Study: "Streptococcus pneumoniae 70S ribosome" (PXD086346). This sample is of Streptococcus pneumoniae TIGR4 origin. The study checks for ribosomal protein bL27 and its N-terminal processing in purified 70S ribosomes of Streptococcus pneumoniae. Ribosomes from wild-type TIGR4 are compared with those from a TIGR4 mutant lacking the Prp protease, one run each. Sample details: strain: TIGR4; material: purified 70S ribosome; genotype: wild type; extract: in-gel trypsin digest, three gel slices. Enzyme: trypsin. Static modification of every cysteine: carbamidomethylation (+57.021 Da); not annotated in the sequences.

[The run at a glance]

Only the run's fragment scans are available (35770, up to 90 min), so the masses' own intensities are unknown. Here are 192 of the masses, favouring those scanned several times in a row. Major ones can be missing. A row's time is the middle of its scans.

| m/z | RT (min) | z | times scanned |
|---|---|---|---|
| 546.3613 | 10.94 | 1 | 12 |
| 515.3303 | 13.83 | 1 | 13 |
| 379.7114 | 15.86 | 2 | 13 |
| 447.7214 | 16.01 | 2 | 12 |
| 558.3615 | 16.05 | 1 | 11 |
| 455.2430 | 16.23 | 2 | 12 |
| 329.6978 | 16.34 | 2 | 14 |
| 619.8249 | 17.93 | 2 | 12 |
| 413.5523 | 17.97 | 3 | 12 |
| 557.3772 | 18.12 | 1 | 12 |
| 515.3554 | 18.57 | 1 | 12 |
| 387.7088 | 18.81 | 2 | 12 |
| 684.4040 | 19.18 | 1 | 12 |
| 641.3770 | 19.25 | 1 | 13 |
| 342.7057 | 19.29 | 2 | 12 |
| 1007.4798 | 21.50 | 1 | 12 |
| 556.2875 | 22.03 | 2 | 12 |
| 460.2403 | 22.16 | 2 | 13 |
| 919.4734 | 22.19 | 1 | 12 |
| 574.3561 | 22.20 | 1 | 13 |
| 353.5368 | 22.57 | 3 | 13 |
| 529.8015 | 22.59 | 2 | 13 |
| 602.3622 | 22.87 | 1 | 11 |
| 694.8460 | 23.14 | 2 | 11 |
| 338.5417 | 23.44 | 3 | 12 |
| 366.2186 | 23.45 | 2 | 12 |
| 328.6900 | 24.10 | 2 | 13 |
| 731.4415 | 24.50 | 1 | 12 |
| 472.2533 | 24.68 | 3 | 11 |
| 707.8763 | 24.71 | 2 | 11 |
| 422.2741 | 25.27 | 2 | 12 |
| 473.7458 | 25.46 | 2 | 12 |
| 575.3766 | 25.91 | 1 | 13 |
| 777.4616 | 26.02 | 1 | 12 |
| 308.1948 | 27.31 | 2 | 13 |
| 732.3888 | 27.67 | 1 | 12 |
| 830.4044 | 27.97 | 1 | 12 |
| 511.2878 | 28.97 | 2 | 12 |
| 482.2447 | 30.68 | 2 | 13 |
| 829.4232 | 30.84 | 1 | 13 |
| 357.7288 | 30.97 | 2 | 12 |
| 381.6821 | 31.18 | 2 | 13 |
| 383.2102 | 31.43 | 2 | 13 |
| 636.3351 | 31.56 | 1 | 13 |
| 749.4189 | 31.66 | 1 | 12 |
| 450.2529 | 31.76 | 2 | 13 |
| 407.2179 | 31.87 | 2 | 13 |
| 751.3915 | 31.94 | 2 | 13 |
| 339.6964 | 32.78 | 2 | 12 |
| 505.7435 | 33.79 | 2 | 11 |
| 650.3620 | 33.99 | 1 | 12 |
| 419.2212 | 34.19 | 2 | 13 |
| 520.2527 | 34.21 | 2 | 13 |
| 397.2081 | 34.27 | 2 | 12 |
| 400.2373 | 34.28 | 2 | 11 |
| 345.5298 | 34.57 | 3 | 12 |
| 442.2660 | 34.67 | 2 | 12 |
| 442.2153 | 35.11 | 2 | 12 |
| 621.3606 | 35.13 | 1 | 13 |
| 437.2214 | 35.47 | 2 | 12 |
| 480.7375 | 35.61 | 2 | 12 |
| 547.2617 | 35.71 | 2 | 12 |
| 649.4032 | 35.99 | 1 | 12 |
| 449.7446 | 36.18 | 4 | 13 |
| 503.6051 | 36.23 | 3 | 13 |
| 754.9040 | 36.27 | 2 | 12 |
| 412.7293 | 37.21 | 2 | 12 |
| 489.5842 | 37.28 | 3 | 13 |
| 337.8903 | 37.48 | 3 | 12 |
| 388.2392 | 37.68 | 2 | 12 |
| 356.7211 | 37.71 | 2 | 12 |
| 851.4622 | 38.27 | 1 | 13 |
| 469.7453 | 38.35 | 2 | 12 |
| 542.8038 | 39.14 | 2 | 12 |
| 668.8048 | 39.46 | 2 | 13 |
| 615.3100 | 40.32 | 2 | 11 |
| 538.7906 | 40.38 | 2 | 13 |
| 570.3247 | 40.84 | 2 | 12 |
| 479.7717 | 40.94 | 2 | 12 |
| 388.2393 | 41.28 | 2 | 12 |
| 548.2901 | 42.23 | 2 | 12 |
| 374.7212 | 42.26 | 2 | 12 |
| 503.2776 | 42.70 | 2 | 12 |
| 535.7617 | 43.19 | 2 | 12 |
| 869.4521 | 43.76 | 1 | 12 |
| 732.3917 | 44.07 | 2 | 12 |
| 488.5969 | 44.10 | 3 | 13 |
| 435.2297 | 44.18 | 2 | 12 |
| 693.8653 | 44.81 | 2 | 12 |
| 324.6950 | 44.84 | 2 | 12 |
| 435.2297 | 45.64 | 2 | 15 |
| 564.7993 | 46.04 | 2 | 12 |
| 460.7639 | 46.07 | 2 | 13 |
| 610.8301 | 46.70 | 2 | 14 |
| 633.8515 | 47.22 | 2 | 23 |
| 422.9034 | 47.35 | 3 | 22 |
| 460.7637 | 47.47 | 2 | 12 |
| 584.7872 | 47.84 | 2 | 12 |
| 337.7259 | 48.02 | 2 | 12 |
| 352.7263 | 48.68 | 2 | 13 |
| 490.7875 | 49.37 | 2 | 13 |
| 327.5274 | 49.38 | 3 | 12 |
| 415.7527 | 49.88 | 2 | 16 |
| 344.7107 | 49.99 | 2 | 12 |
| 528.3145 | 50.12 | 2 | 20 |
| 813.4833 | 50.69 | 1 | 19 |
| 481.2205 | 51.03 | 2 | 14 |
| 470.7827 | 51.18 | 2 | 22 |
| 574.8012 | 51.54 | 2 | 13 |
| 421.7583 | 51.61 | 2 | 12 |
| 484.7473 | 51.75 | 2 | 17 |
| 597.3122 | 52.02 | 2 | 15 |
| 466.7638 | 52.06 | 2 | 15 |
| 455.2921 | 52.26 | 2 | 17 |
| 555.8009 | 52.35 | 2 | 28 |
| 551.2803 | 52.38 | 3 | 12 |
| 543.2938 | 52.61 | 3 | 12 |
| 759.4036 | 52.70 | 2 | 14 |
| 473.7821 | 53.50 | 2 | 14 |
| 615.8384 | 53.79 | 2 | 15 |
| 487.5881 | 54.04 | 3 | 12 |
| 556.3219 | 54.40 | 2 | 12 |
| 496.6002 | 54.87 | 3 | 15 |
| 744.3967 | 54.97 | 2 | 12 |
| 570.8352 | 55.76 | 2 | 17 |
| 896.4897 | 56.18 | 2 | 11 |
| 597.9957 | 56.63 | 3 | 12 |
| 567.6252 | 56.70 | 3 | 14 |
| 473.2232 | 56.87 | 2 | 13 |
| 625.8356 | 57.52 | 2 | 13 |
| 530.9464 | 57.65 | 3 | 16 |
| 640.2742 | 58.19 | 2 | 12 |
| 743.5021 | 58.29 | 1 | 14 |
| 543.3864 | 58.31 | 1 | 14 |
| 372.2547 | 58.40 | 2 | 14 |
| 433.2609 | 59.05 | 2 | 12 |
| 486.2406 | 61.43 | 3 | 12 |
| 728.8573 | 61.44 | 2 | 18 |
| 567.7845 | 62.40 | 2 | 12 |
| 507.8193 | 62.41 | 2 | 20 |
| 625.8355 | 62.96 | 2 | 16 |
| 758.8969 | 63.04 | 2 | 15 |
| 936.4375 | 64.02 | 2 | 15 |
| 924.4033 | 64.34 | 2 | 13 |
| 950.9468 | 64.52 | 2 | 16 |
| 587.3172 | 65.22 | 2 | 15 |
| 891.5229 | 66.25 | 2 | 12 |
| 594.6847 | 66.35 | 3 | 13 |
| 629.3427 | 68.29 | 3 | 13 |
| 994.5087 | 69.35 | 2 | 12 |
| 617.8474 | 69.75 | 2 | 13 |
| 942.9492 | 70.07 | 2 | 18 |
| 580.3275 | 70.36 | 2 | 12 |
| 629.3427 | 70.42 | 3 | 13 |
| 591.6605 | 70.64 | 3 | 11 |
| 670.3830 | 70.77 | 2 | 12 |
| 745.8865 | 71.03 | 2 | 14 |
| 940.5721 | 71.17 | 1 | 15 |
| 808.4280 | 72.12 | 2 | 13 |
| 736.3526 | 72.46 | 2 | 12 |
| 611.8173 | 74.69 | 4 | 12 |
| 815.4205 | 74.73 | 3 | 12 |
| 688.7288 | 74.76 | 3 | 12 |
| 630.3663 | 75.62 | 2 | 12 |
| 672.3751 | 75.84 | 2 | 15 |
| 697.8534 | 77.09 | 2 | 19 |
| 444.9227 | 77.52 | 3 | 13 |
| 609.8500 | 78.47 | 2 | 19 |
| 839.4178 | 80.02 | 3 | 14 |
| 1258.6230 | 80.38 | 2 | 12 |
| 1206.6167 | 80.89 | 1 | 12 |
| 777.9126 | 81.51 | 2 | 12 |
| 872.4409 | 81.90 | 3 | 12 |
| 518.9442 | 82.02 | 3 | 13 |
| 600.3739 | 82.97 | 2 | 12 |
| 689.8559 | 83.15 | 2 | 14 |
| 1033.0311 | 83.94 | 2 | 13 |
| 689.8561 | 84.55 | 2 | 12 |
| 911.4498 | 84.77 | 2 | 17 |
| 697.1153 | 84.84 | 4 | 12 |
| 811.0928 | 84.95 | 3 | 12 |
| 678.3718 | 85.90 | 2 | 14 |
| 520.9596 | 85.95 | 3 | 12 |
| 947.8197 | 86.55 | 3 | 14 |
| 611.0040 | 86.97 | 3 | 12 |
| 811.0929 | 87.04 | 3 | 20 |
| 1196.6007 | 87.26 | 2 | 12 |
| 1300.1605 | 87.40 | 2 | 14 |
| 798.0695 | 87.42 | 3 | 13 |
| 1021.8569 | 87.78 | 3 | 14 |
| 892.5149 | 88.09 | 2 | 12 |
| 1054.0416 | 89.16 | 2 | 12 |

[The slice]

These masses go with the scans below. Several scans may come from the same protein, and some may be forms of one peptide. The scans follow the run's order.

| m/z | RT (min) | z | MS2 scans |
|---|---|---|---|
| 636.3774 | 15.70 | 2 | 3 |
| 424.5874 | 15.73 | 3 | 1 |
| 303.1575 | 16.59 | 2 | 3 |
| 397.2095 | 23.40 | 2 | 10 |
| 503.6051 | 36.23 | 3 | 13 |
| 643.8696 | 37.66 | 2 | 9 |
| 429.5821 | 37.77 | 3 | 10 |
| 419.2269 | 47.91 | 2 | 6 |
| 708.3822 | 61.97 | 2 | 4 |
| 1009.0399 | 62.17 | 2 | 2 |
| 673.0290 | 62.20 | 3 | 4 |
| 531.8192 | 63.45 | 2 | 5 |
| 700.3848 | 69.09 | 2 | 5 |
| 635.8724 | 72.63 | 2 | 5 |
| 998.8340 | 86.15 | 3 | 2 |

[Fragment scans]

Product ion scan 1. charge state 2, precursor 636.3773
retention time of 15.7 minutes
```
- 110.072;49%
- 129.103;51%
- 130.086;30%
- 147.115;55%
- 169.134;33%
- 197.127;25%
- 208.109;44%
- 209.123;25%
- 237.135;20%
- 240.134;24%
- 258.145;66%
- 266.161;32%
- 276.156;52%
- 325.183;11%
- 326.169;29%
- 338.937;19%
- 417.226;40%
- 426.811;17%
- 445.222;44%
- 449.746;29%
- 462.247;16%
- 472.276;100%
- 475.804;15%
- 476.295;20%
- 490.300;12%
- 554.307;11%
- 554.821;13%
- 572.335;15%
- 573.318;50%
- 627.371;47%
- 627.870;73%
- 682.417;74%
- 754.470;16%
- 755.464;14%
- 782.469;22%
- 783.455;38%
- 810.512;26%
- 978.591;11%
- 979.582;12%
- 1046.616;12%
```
Assignments: 147.115 y1 +K, 276.156 y2 +E, 472.276 y4 +PV, 682.417 y6 +PL, 810.512 y7 +K, 1046.616 y9 +VH, 325.183 b3 +QPV, 462.247 b4 +H, 129.103 y1-H2O, 130.086 y1-NH3, 258.145 y2-H2O, 208.109 b2-H2O, 445.222 b4-NH3, 572.335 b5-H2O, 573.318 b5-NH3, 782.469 b7-H2O, 783.455 b7-NH3, 978.591 b9-H2O, 979.582 b9-NH3, 554.821 b10-NH3++, 627.371 precursor-H2O++, 627.870 precursor-NH3++, 169.134 internal PV-CO, 197.127 internal PV, 237.135 internal VH, 266.161 internal HK, 326.169 internal PVE, 110.072 imm. H
Proposed peptides:
* QPVHKPLPVEK: confident
Protein: ATP synthase subunit alpha (atpA, Q97PT4)

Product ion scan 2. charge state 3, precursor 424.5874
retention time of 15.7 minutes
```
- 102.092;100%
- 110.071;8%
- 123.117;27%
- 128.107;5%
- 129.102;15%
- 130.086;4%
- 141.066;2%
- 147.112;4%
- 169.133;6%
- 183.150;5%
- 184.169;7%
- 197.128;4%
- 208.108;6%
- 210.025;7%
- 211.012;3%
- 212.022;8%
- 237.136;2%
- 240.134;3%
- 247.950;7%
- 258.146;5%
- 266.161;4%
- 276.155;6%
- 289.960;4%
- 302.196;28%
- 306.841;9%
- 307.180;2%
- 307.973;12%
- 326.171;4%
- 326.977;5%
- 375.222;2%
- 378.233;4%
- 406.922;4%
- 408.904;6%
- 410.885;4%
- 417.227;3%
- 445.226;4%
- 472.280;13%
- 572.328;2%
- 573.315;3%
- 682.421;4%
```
The same neutral mass as scan 1, at another charge and at about the same time. Shared peaks include that scan's y1, y2, y4 and y6.
Assignments: 147.112 y1 +K, 276.155 y2 +E, 375.222 y3 +V, 472.280 y4 +P, 682.421 y6 +PL, 129.102 y1-H2O, 130.086 y1-NH3, 258.146 y2-H2O, 208.108 b2-H2O, 307.180 b3-H2O, 445.226 b4-NH3, 572.328 b5-H2O, 573.315 b5-NH3, 110.071 imm. H
Proposed peptides:
* QPVHKPLPVEK: confident
Protein: ATP synthase subunit alpha (atpA, Q97PT4)

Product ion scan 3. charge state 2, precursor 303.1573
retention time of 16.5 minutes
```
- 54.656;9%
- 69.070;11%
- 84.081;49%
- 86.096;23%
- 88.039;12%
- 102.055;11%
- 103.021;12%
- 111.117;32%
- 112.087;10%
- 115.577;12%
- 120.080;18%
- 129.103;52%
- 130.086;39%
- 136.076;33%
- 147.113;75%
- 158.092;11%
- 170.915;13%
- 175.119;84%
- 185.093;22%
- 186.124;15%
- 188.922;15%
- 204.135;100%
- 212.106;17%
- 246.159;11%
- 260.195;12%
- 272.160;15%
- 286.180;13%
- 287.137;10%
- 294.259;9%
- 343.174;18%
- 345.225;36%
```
Assignments: none
Proposed peptides: unidentified

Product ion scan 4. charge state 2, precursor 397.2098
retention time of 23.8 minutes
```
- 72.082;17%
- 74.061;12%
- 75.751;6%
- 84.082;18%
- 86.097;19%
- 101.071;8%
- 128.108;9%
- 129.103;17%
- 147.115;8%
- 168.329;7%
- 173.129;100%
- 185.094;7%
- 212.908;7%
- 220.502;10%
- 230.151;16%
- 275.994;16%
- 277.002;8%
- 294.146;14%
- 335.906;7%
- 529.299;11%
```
Assignments: none
Proposed peptides: none found

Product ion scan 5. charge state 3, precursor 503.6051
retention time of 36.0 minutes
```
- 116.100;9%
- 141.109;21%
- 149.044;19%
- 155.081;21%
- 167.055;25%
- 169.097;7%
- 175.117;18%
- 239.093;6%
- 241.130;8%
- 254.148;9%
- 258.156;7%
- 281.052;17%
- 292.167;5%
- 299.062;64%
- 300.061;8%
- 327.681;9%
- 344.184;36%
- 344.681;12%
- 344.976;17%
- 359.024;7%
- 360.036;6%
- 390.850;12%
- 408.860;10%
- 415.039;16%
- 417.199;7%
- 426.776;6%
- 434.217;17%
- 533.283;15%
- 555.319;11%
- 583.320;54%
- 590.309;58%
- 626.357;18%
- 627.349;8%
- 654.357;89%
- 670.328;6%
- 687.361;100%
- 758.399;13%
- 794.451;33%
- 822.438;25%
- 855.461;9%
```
Assignments: 175.117 y1 +R, 434.217 y3 +MQ, 533.283 y4 +V, 590.309 y5 +G, 687.361 y6 +P, 344.184 y6++, 758.399 y7 +A, 855.461 y8 +P, 258.156 b2 +TR, 583.320 b5 +PVE, 292.167 b5++, 654.357 b6 +A, 327.681 b6++, 822.438 b8 +PA, 670.328 y6-NH3, 241.130 b2-NH3, 794.451 a8, 155.081 internal PG, 169.097 internal AP, 254.148 internal PGV
Proposed peptides:
* TRPVEAPAPGVMQR: confident
Protein: ATP synthase subunit alpha (atpA, Q97PT4)

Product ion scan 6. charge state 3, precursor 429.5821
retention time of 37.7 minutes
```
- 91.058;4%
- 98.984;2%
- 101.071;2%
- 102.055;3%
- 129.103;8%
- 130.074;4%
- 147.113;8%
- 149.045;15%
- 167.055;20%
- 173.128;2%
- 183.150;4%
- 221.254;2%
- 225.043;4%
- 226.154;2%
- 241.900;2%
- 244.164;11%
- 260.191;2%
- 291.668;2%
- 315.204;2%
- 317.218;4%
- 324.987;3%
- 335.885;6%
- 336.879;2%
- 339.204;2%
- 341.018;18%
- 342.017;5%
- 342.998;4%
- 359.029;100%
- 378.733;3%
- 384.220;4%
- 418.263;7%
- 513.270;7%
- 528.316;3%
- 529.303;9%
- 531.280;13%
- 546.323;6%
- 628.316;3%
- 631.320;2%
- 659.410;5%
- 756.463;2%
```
Assignments: 147.113 y1 +K, 317.218 y3 +GL, 418.263 y4 +T, 546.323 y5 +Q, 659.410 y6 +L, 756.463 y7 +P, 378.733 y7++, 315.204 b3 +KSV, 531.280 b5 +SE, 129.103 y1-H2O, 528.316 y5-H2O, 529.303 y5-NH3, 384.220 b4-H2O, 513.270 b5-H2O, 339.204 internal PLQ, 101.071 imm. Q, 102.055 imm. E
Proposed peptides:
* KSVSEPLQTGLK: confident
Protein: ATP synthase subunit alpha (atpA, Q97PT4)

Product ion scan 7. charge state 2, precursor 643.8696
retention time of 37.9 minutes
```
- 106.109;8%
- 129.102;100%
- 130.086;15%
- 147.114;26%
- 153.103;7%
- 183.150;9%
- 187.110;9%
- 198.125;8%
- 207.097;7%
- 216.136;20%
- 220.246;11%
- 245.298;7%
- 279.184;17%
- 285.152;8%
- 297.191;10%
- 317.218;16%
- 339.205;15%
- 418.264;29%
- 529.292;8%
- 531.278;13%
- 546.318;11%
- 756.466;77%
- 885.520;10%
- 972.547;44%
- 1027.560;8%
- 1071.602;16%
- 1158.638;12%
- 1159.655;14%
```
Same neutral mass as scan 6, in a different charge state and at about the same time. The peaks in common include that scan's b5, y1, y3, y4, y5 and y7.
Assignments: 147.114 y1 +K, 317.218 y3 +GL, 418.264 y4 +T, 546.318 y5 +Q, 756.466 y7 +PL, 885.520 y8 +E, 972.547 y9 +S, 1071.602 y10 +V, 1158.638 y11 +S, 216.136 b2 +KS, 531.278 b5 +VSE, 1027.560 b10, 129.102 y1-H2O, 130.086 y1-NH3, 529.292 y5-NH3, 198.125 b2-H2O, 297.191 b3-H2O, 187.110 internal SV, 339.205 internal PLQ
Proposed peptides:
* KSVSEPLQTGLK: confident
Protein: ATP synthase subunit alpha (atpA, Q97PT4)

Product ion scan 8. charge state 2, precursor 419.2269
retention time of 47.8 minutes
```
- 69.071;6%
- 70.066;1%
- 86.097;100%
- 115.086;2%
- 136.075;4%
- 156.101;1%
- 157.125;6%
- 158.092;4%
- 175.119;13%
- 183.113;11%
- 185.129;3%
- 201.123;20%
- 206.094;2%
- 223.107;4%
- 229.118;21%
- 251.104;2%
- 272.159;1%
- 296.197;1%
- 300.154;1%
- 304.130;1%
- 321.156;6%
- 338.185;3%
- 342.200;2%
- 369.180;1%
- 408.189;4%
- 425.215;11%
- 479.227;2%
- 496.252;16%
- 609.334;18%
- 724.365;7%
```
Assignments: 175.119 y1 +R, 338.185 y2 +Y, 425.215 y3 +S, 496.252 y4 +A, 609.334 y5 +L, 724.365 y6 +D, 229.118 b2 +ID, 342.200 b3 +L, 158.092 y1-NH3, 321.156 y2-NH3, 408.189 y3-NH3, 479.227 y4-NH3, 201.123 a2, 185.129 internal LA, 223.107 internal SY-CO, 251.104 internal SY, 272.159 internal LAS, 300.154 internal DLA, 86.097 imm. L/I, 136.075 imm. Y
Proposed peptides:
* IDLASYR: confident
Protein: ATP synthase subunit alpha (atpA, Q97PT4)

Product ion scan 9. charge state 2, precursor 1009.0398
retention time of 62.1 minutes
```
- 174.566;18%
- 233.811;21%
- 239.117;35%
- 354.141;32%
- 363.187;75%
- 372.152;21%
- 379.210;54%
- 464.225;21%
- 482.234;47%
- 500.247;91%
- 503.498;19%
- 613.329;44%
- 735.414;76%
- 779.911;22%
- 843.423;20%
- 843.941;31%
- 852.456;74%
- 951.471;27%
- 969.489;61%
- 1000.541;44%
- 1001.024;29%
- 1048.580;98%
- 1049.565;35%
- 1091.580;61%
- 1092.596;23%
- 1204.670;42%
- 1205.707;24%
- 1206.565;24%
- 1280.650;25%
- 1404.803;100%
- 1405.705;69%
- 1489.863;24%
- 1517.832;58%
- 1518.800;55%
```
Assignments: 363.187 y3 +TDK, 500.247 y4 +H, 613.329 y5 +I, 969.489 y9, 1280.650 y12 +PVD, 852.456 y16++, 1048.580 b10, 1517.832 b15, 482.234 y4-H2O, 843.941 y16-NH3++, 354.141 internal HTD
Proposed peptides:
* VVDPLGRPVDGLGEIHTDK: probable
Protein: ATP synthase subunit alpha (atpA, Q97PT4)

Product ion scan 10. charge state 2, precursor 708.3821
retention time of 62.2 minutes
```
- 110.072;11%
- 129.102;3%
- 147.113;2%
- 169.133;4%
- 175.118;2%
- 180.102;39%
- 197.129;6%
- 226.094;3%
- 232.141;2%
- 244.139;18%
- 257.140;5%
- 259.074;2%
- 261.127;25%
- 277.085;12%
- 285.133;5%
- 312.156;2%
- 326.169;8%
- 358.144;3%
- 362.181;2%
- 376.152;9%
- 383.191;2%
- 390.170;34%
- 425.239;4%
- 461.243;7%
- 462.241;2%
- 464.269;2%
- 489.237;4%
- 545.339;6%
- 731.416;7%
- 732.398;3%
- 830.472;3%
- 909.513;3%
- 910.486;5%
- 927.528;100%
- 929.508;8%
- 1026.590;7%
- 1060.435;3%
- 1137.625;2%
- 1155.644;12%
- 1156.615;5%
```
Assignments: 175.118 y1 +R, 232.141 y2 +G, 545.339 y5 +SLI, 731.416 y7 +GE, 830.472 y8 +V, 927.528 y9 +P, 464.269 y9++, 1026.590 y10 +V, 1155.644 y11 +E, 261.127 b2 +IM[Oxidation], 390.170 b3 +E, 489.237 b4 +V, 909.513 y9-H2O, 910.486 y9-NH3, 1137.625 y11-H2O, 197.129 b2-CH4SO, 326.169 b3-CH4SO, 425.239 b4-CH4SO, 362.181 a3, 461.243 a4, 259.074 internal M[Oxidation]E-H2O, 277.085 internal M[Oxidation]E, 358.144 internal M[Oxidation]EV-H2O, 376.152 internal M[Oxidation]EV, 383.191 internal PVGE
Proposed peptides:
* IM[Oxidation]EVPVGESLIGR: confident
Protein: ATP synthase subunit alpha (atpA, Q97PT4)

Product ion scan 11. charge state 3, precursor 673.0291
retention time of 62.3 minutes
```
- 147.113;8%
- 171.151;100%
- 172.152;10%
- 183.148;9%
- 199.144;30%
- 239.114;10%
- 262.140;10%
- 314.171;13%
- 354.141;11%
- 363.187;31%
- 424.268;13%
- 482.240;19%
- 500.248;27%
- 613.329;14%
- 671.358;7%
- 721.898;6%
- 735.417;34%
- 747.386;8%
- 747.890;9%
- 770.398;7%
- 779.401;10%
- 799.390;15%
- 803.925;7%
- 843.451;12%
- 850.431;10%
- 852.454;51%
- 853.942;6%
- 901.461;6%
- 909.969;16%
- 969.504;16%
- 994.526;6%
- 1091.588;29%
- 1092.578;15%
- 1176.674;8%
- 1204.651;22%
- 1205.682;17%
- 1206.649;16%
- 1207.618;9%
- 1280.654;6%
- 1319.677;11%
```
Same neutral mass as scan 9, at another charge and at about the same time. Recurring here: that scan's y3, y4, y5, y9, y12 and y16++.
Assignments: 147.113 y1 +K, 262.140 y2 +D, 363.187 y3 +T, 500.248 y4 +H, 613.329 y5 +I, 799.390 y7 +GE, 969.504 y9 +GL, 1280.654 y12 +PVD, 747.386 y14++ +GR, 803.925 y15++ +L, 852.454 y16++ +P, 909.969 y17++ +D, 199.144 b2 +VV, 314.171 b3 +D, 482.240 y4-H2O, 843.451 y16-H2O++, 901.461 y17-NH3++, 171.151 a2, 239.114 internal HT, 354.141 internal HTD, 424.268 internal PLGR, 172.152 a2 isotope, 747.890 y14++ isotope
Proposed peptides:
* VVDPLGRPVDGLGEIHTDK: confident
Protein: ATP synthase subunit alpha (atpA, Q97PT4)

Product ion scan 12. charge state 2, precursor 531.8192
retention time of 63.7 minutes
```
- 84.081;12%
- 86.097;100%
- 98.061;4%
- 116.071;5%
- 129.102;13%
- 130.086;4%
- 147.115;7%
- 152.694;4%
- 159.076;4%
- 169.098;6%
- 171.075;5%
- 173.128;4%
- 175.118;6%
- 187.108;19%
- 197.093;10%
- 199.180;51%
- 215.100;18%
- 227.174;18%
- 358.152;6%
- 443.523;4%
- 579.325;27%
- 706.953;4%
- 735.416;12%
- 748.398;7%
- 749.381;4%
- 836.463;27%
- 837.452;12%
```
Assignments: 175.118 y1 +R, 579.325 y5, 735.416 y7 +GV, 836.463 y8 +T, 227.174 b2 +IL, 199.180 a2, 159.076 internal TG, 86.097 imm. L/I
Proposed peptides:
* ILTGVGFISR: probable
Protein: Membrane protein (SP_0354, A0A0H2UNF7)

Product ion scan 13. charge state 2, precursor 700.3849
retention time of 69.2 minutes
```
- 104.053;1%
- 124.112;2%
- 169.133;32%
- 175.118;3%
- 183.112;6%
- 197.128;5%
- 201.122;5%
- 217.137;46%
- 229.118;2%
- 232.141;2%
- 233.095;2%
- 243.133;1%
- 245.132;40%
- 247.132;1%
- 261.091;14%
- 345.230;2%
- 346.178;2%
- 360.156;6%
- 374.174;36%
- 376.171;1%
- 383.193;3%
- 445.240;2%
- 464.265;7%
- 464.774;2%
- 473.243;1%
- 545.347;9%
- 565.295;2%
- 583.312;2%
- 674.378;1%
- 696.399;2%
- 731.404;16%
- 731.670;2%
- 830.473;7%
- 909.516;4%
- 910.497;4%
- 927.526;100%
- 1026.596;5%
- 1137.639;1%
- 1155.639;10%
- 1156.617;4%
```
Compared with scan 10, the neutral mass is about 15.99 Da lighter. Shared peaks include that scan's y2, y5, y7, y8, y9, y9++, y10 and y11. Shifted by that mass: that scan's b2 to 245.132, b3 to 374.174, b4 to 473.243.
Assignments: 175.118 y1 +R, 232.141 y2 +G, 345.230 y3 +I, 545.347 y5 +SL, 674.378 y6 +E, 731.404 y7 +G, 830.473 y8 +V, 927.526 y9 +P, 464.265 y9++, 1026.596 y10 +V, 1155.639 y11 +E, 245.132 b2 +IM, 374.174 b3 +E, 473.243 b4 +V, 909.516 y9-H2O, 910.497 y9-NH3, 1137.639 y11-H2O, 217.137 a2, 346.178 a3, 169.133 internal VP-CO, 183.112 internal SL-H2O, 197.128 internal VP, 201.122 internal SL, 229.118 internal EV, 233.095 internal ME-CO, 261.091 internal ME, 360.156 internal MEV, 383.193 internal PVGE, 583.312 internal PVGESL, 104.053 imm. M
Proposed peptides:
* IMEVPVGESLIGR: confident
Protein: ATP synthase subunit alpha (atpA, Q97PT4)

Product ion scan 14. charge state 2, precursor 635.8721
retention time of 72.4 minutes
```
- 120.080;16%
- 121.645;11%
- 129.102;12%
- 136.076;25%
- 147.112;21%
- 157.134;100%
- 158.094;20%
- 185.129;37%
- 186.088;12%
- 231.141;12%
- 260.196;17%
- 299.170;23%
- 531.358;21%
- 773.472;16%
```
Assignments: 147.112 y1 +K, 260.196 y2 +I, 531.358 y5 +SAL, 773.472 y7 +EI, 185.129 b2 +AI, 299.170 b3 +N, 129.102 y1-H2O, 157.134 a2, 158.094 internal NA-CO, 186.088 internal NA
Proposed peptides:
* AINAQEISALIK: confident
Protein: ATP synthase subunit alpha (atpA, Q97PT4)

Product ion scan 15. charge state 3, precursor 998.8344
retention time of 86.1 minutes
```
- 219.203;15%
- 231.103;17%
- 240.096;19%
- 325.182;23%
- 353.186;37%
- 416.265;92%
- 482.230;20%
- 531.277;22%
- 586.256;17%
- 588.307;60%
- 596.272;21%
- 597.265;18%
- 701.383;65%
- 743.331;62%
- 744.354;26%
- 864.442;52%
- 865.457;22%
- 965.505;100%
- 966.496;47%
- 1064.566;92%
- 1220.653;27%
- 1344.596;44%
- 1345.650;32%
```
Assignments: 416.265 y4, 531.277 y5 +D, 588.307 y6 +G, 701.383 y7 +I, 864.442 y8 +Y, 965.505 y9 +T, 1064.566 y10 +V, 1220.653 y12 +GV, 240.096 b2 +[Gln->pyro-Glu]-QQ, 353.186 b3 +I, 482.230 b4 +E, 596.272 b5 +N, 743.331 b6 +F, 1344.596 b11, 325.182 a3
Proposed peptides:
* [Gln->pyro-Glu]-QQIENFKPNFDVTETGVVTYIGDGIAR: confident
Protein: ATP synthase subunit alpha (atpA, Q97PT4)

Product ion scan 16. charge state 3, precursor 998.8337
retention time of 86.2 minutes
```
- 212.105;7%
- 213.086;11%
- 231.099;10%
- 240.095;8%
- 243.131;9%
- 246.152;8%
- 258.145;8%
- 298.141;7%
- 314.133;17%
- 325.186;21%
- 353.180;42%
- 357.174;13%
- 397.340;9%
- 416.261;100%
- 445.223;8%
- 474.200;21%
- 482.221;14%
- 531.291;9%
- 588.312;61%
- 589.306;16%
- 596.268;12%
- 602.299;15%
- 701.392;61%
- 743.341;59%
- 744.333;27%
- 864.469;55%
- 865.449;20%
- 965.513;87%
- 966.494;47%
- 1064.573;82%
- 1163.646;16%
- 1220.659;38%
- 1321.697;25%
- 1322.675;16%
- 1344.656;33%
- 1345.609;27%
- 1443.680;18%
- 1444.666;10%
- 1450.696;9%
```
Same precursor as scan 15 and at about the same time. Recurring here: that scan's b6, y4, y5, y6, y7, y9, y10 and y12.
Assignments: 246.152 y2 +AR, 416.261 y4 +GI, 531.291 y5 +D, 588.312 y6 +G, 701.392 y7 +I, 864.469 y8 +Y, 965.513 y9 +T, 1064.573 y10 +V, 1163.646 y11 +V, 1220.659 y12 +G, 1321.697 y13 +T, 240.095 b2 +[Gln->pyro-Glu]-QQ, 353.180 b3 +I, 482.221 b4 +E, 596.268 b5 +N, 743.341 b6 +F, 1443.680 b12, 212.105 a2, 325.186 a3, 213.086 internal TE-H2O, 231.099 internal TE, 243.131 internal IE, 258.145 internal TGV, 357.174 internal IEN, 474.200 internal PNFD
Proposed peptides:
* [Gln->pyro-Glu]-QQIENFKPNFDVTETGVVTYIGDGIAR: confident
Protein: ATP synthase subunit alpha (atpA, Q97PT4)

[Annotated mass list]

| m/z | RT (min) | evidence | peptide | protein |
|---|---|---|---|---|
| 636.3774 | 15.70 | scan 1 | QPVHKPLPVEK | atpA |
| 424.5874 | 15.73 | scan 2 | QPVHKPLPVEK | atpA |
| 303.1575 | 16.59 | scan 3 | no label | - |
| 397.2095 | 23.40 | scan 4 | no label | - |
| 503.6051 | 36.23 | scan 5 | TRPVEAPAPGVMQR | atpA |
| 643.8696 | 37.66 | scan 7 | KSVSEPLQTGLK | atpA |
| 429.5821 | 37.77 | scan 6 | KSVSEPLQTGLK | atpA |
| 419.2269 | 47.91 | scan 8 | IDLASYR | atpA |
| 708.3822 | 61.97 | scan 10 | IM[Oxidation]EVPVGESLIGR | atpA |
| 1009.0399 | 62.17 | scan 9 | VVDPLGRPVDGLGEIHTDK | atpA |
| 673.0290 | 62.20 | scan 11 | VVDPLGRPVDGLGEIHTDK | atpA |
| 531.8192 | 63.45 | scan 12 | ILTGVGFISR | Membrane protein (A0A0H2UNF7) |
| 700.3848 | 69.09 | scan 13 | IMEVPVGESLIGR | atpA |
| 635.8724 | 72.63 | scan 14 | AINAQEISALIK | atpA |
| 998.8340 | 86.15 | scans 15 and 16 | [Gln->pyro-Glu]-QQIENFKPNFDVTETGVVTYIGDGIAR | atpA |

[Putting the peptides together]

- Scans 1, 2, 5, 6, 7, 8, 9, 10, 11, 13, 14, 15 and 16: 8 peptides of ATP synthase subunit alpha (atpA, Q97PT4). These scans cover residues 2-40, 94-151, 384-390 and 422-432 of its 501 residues.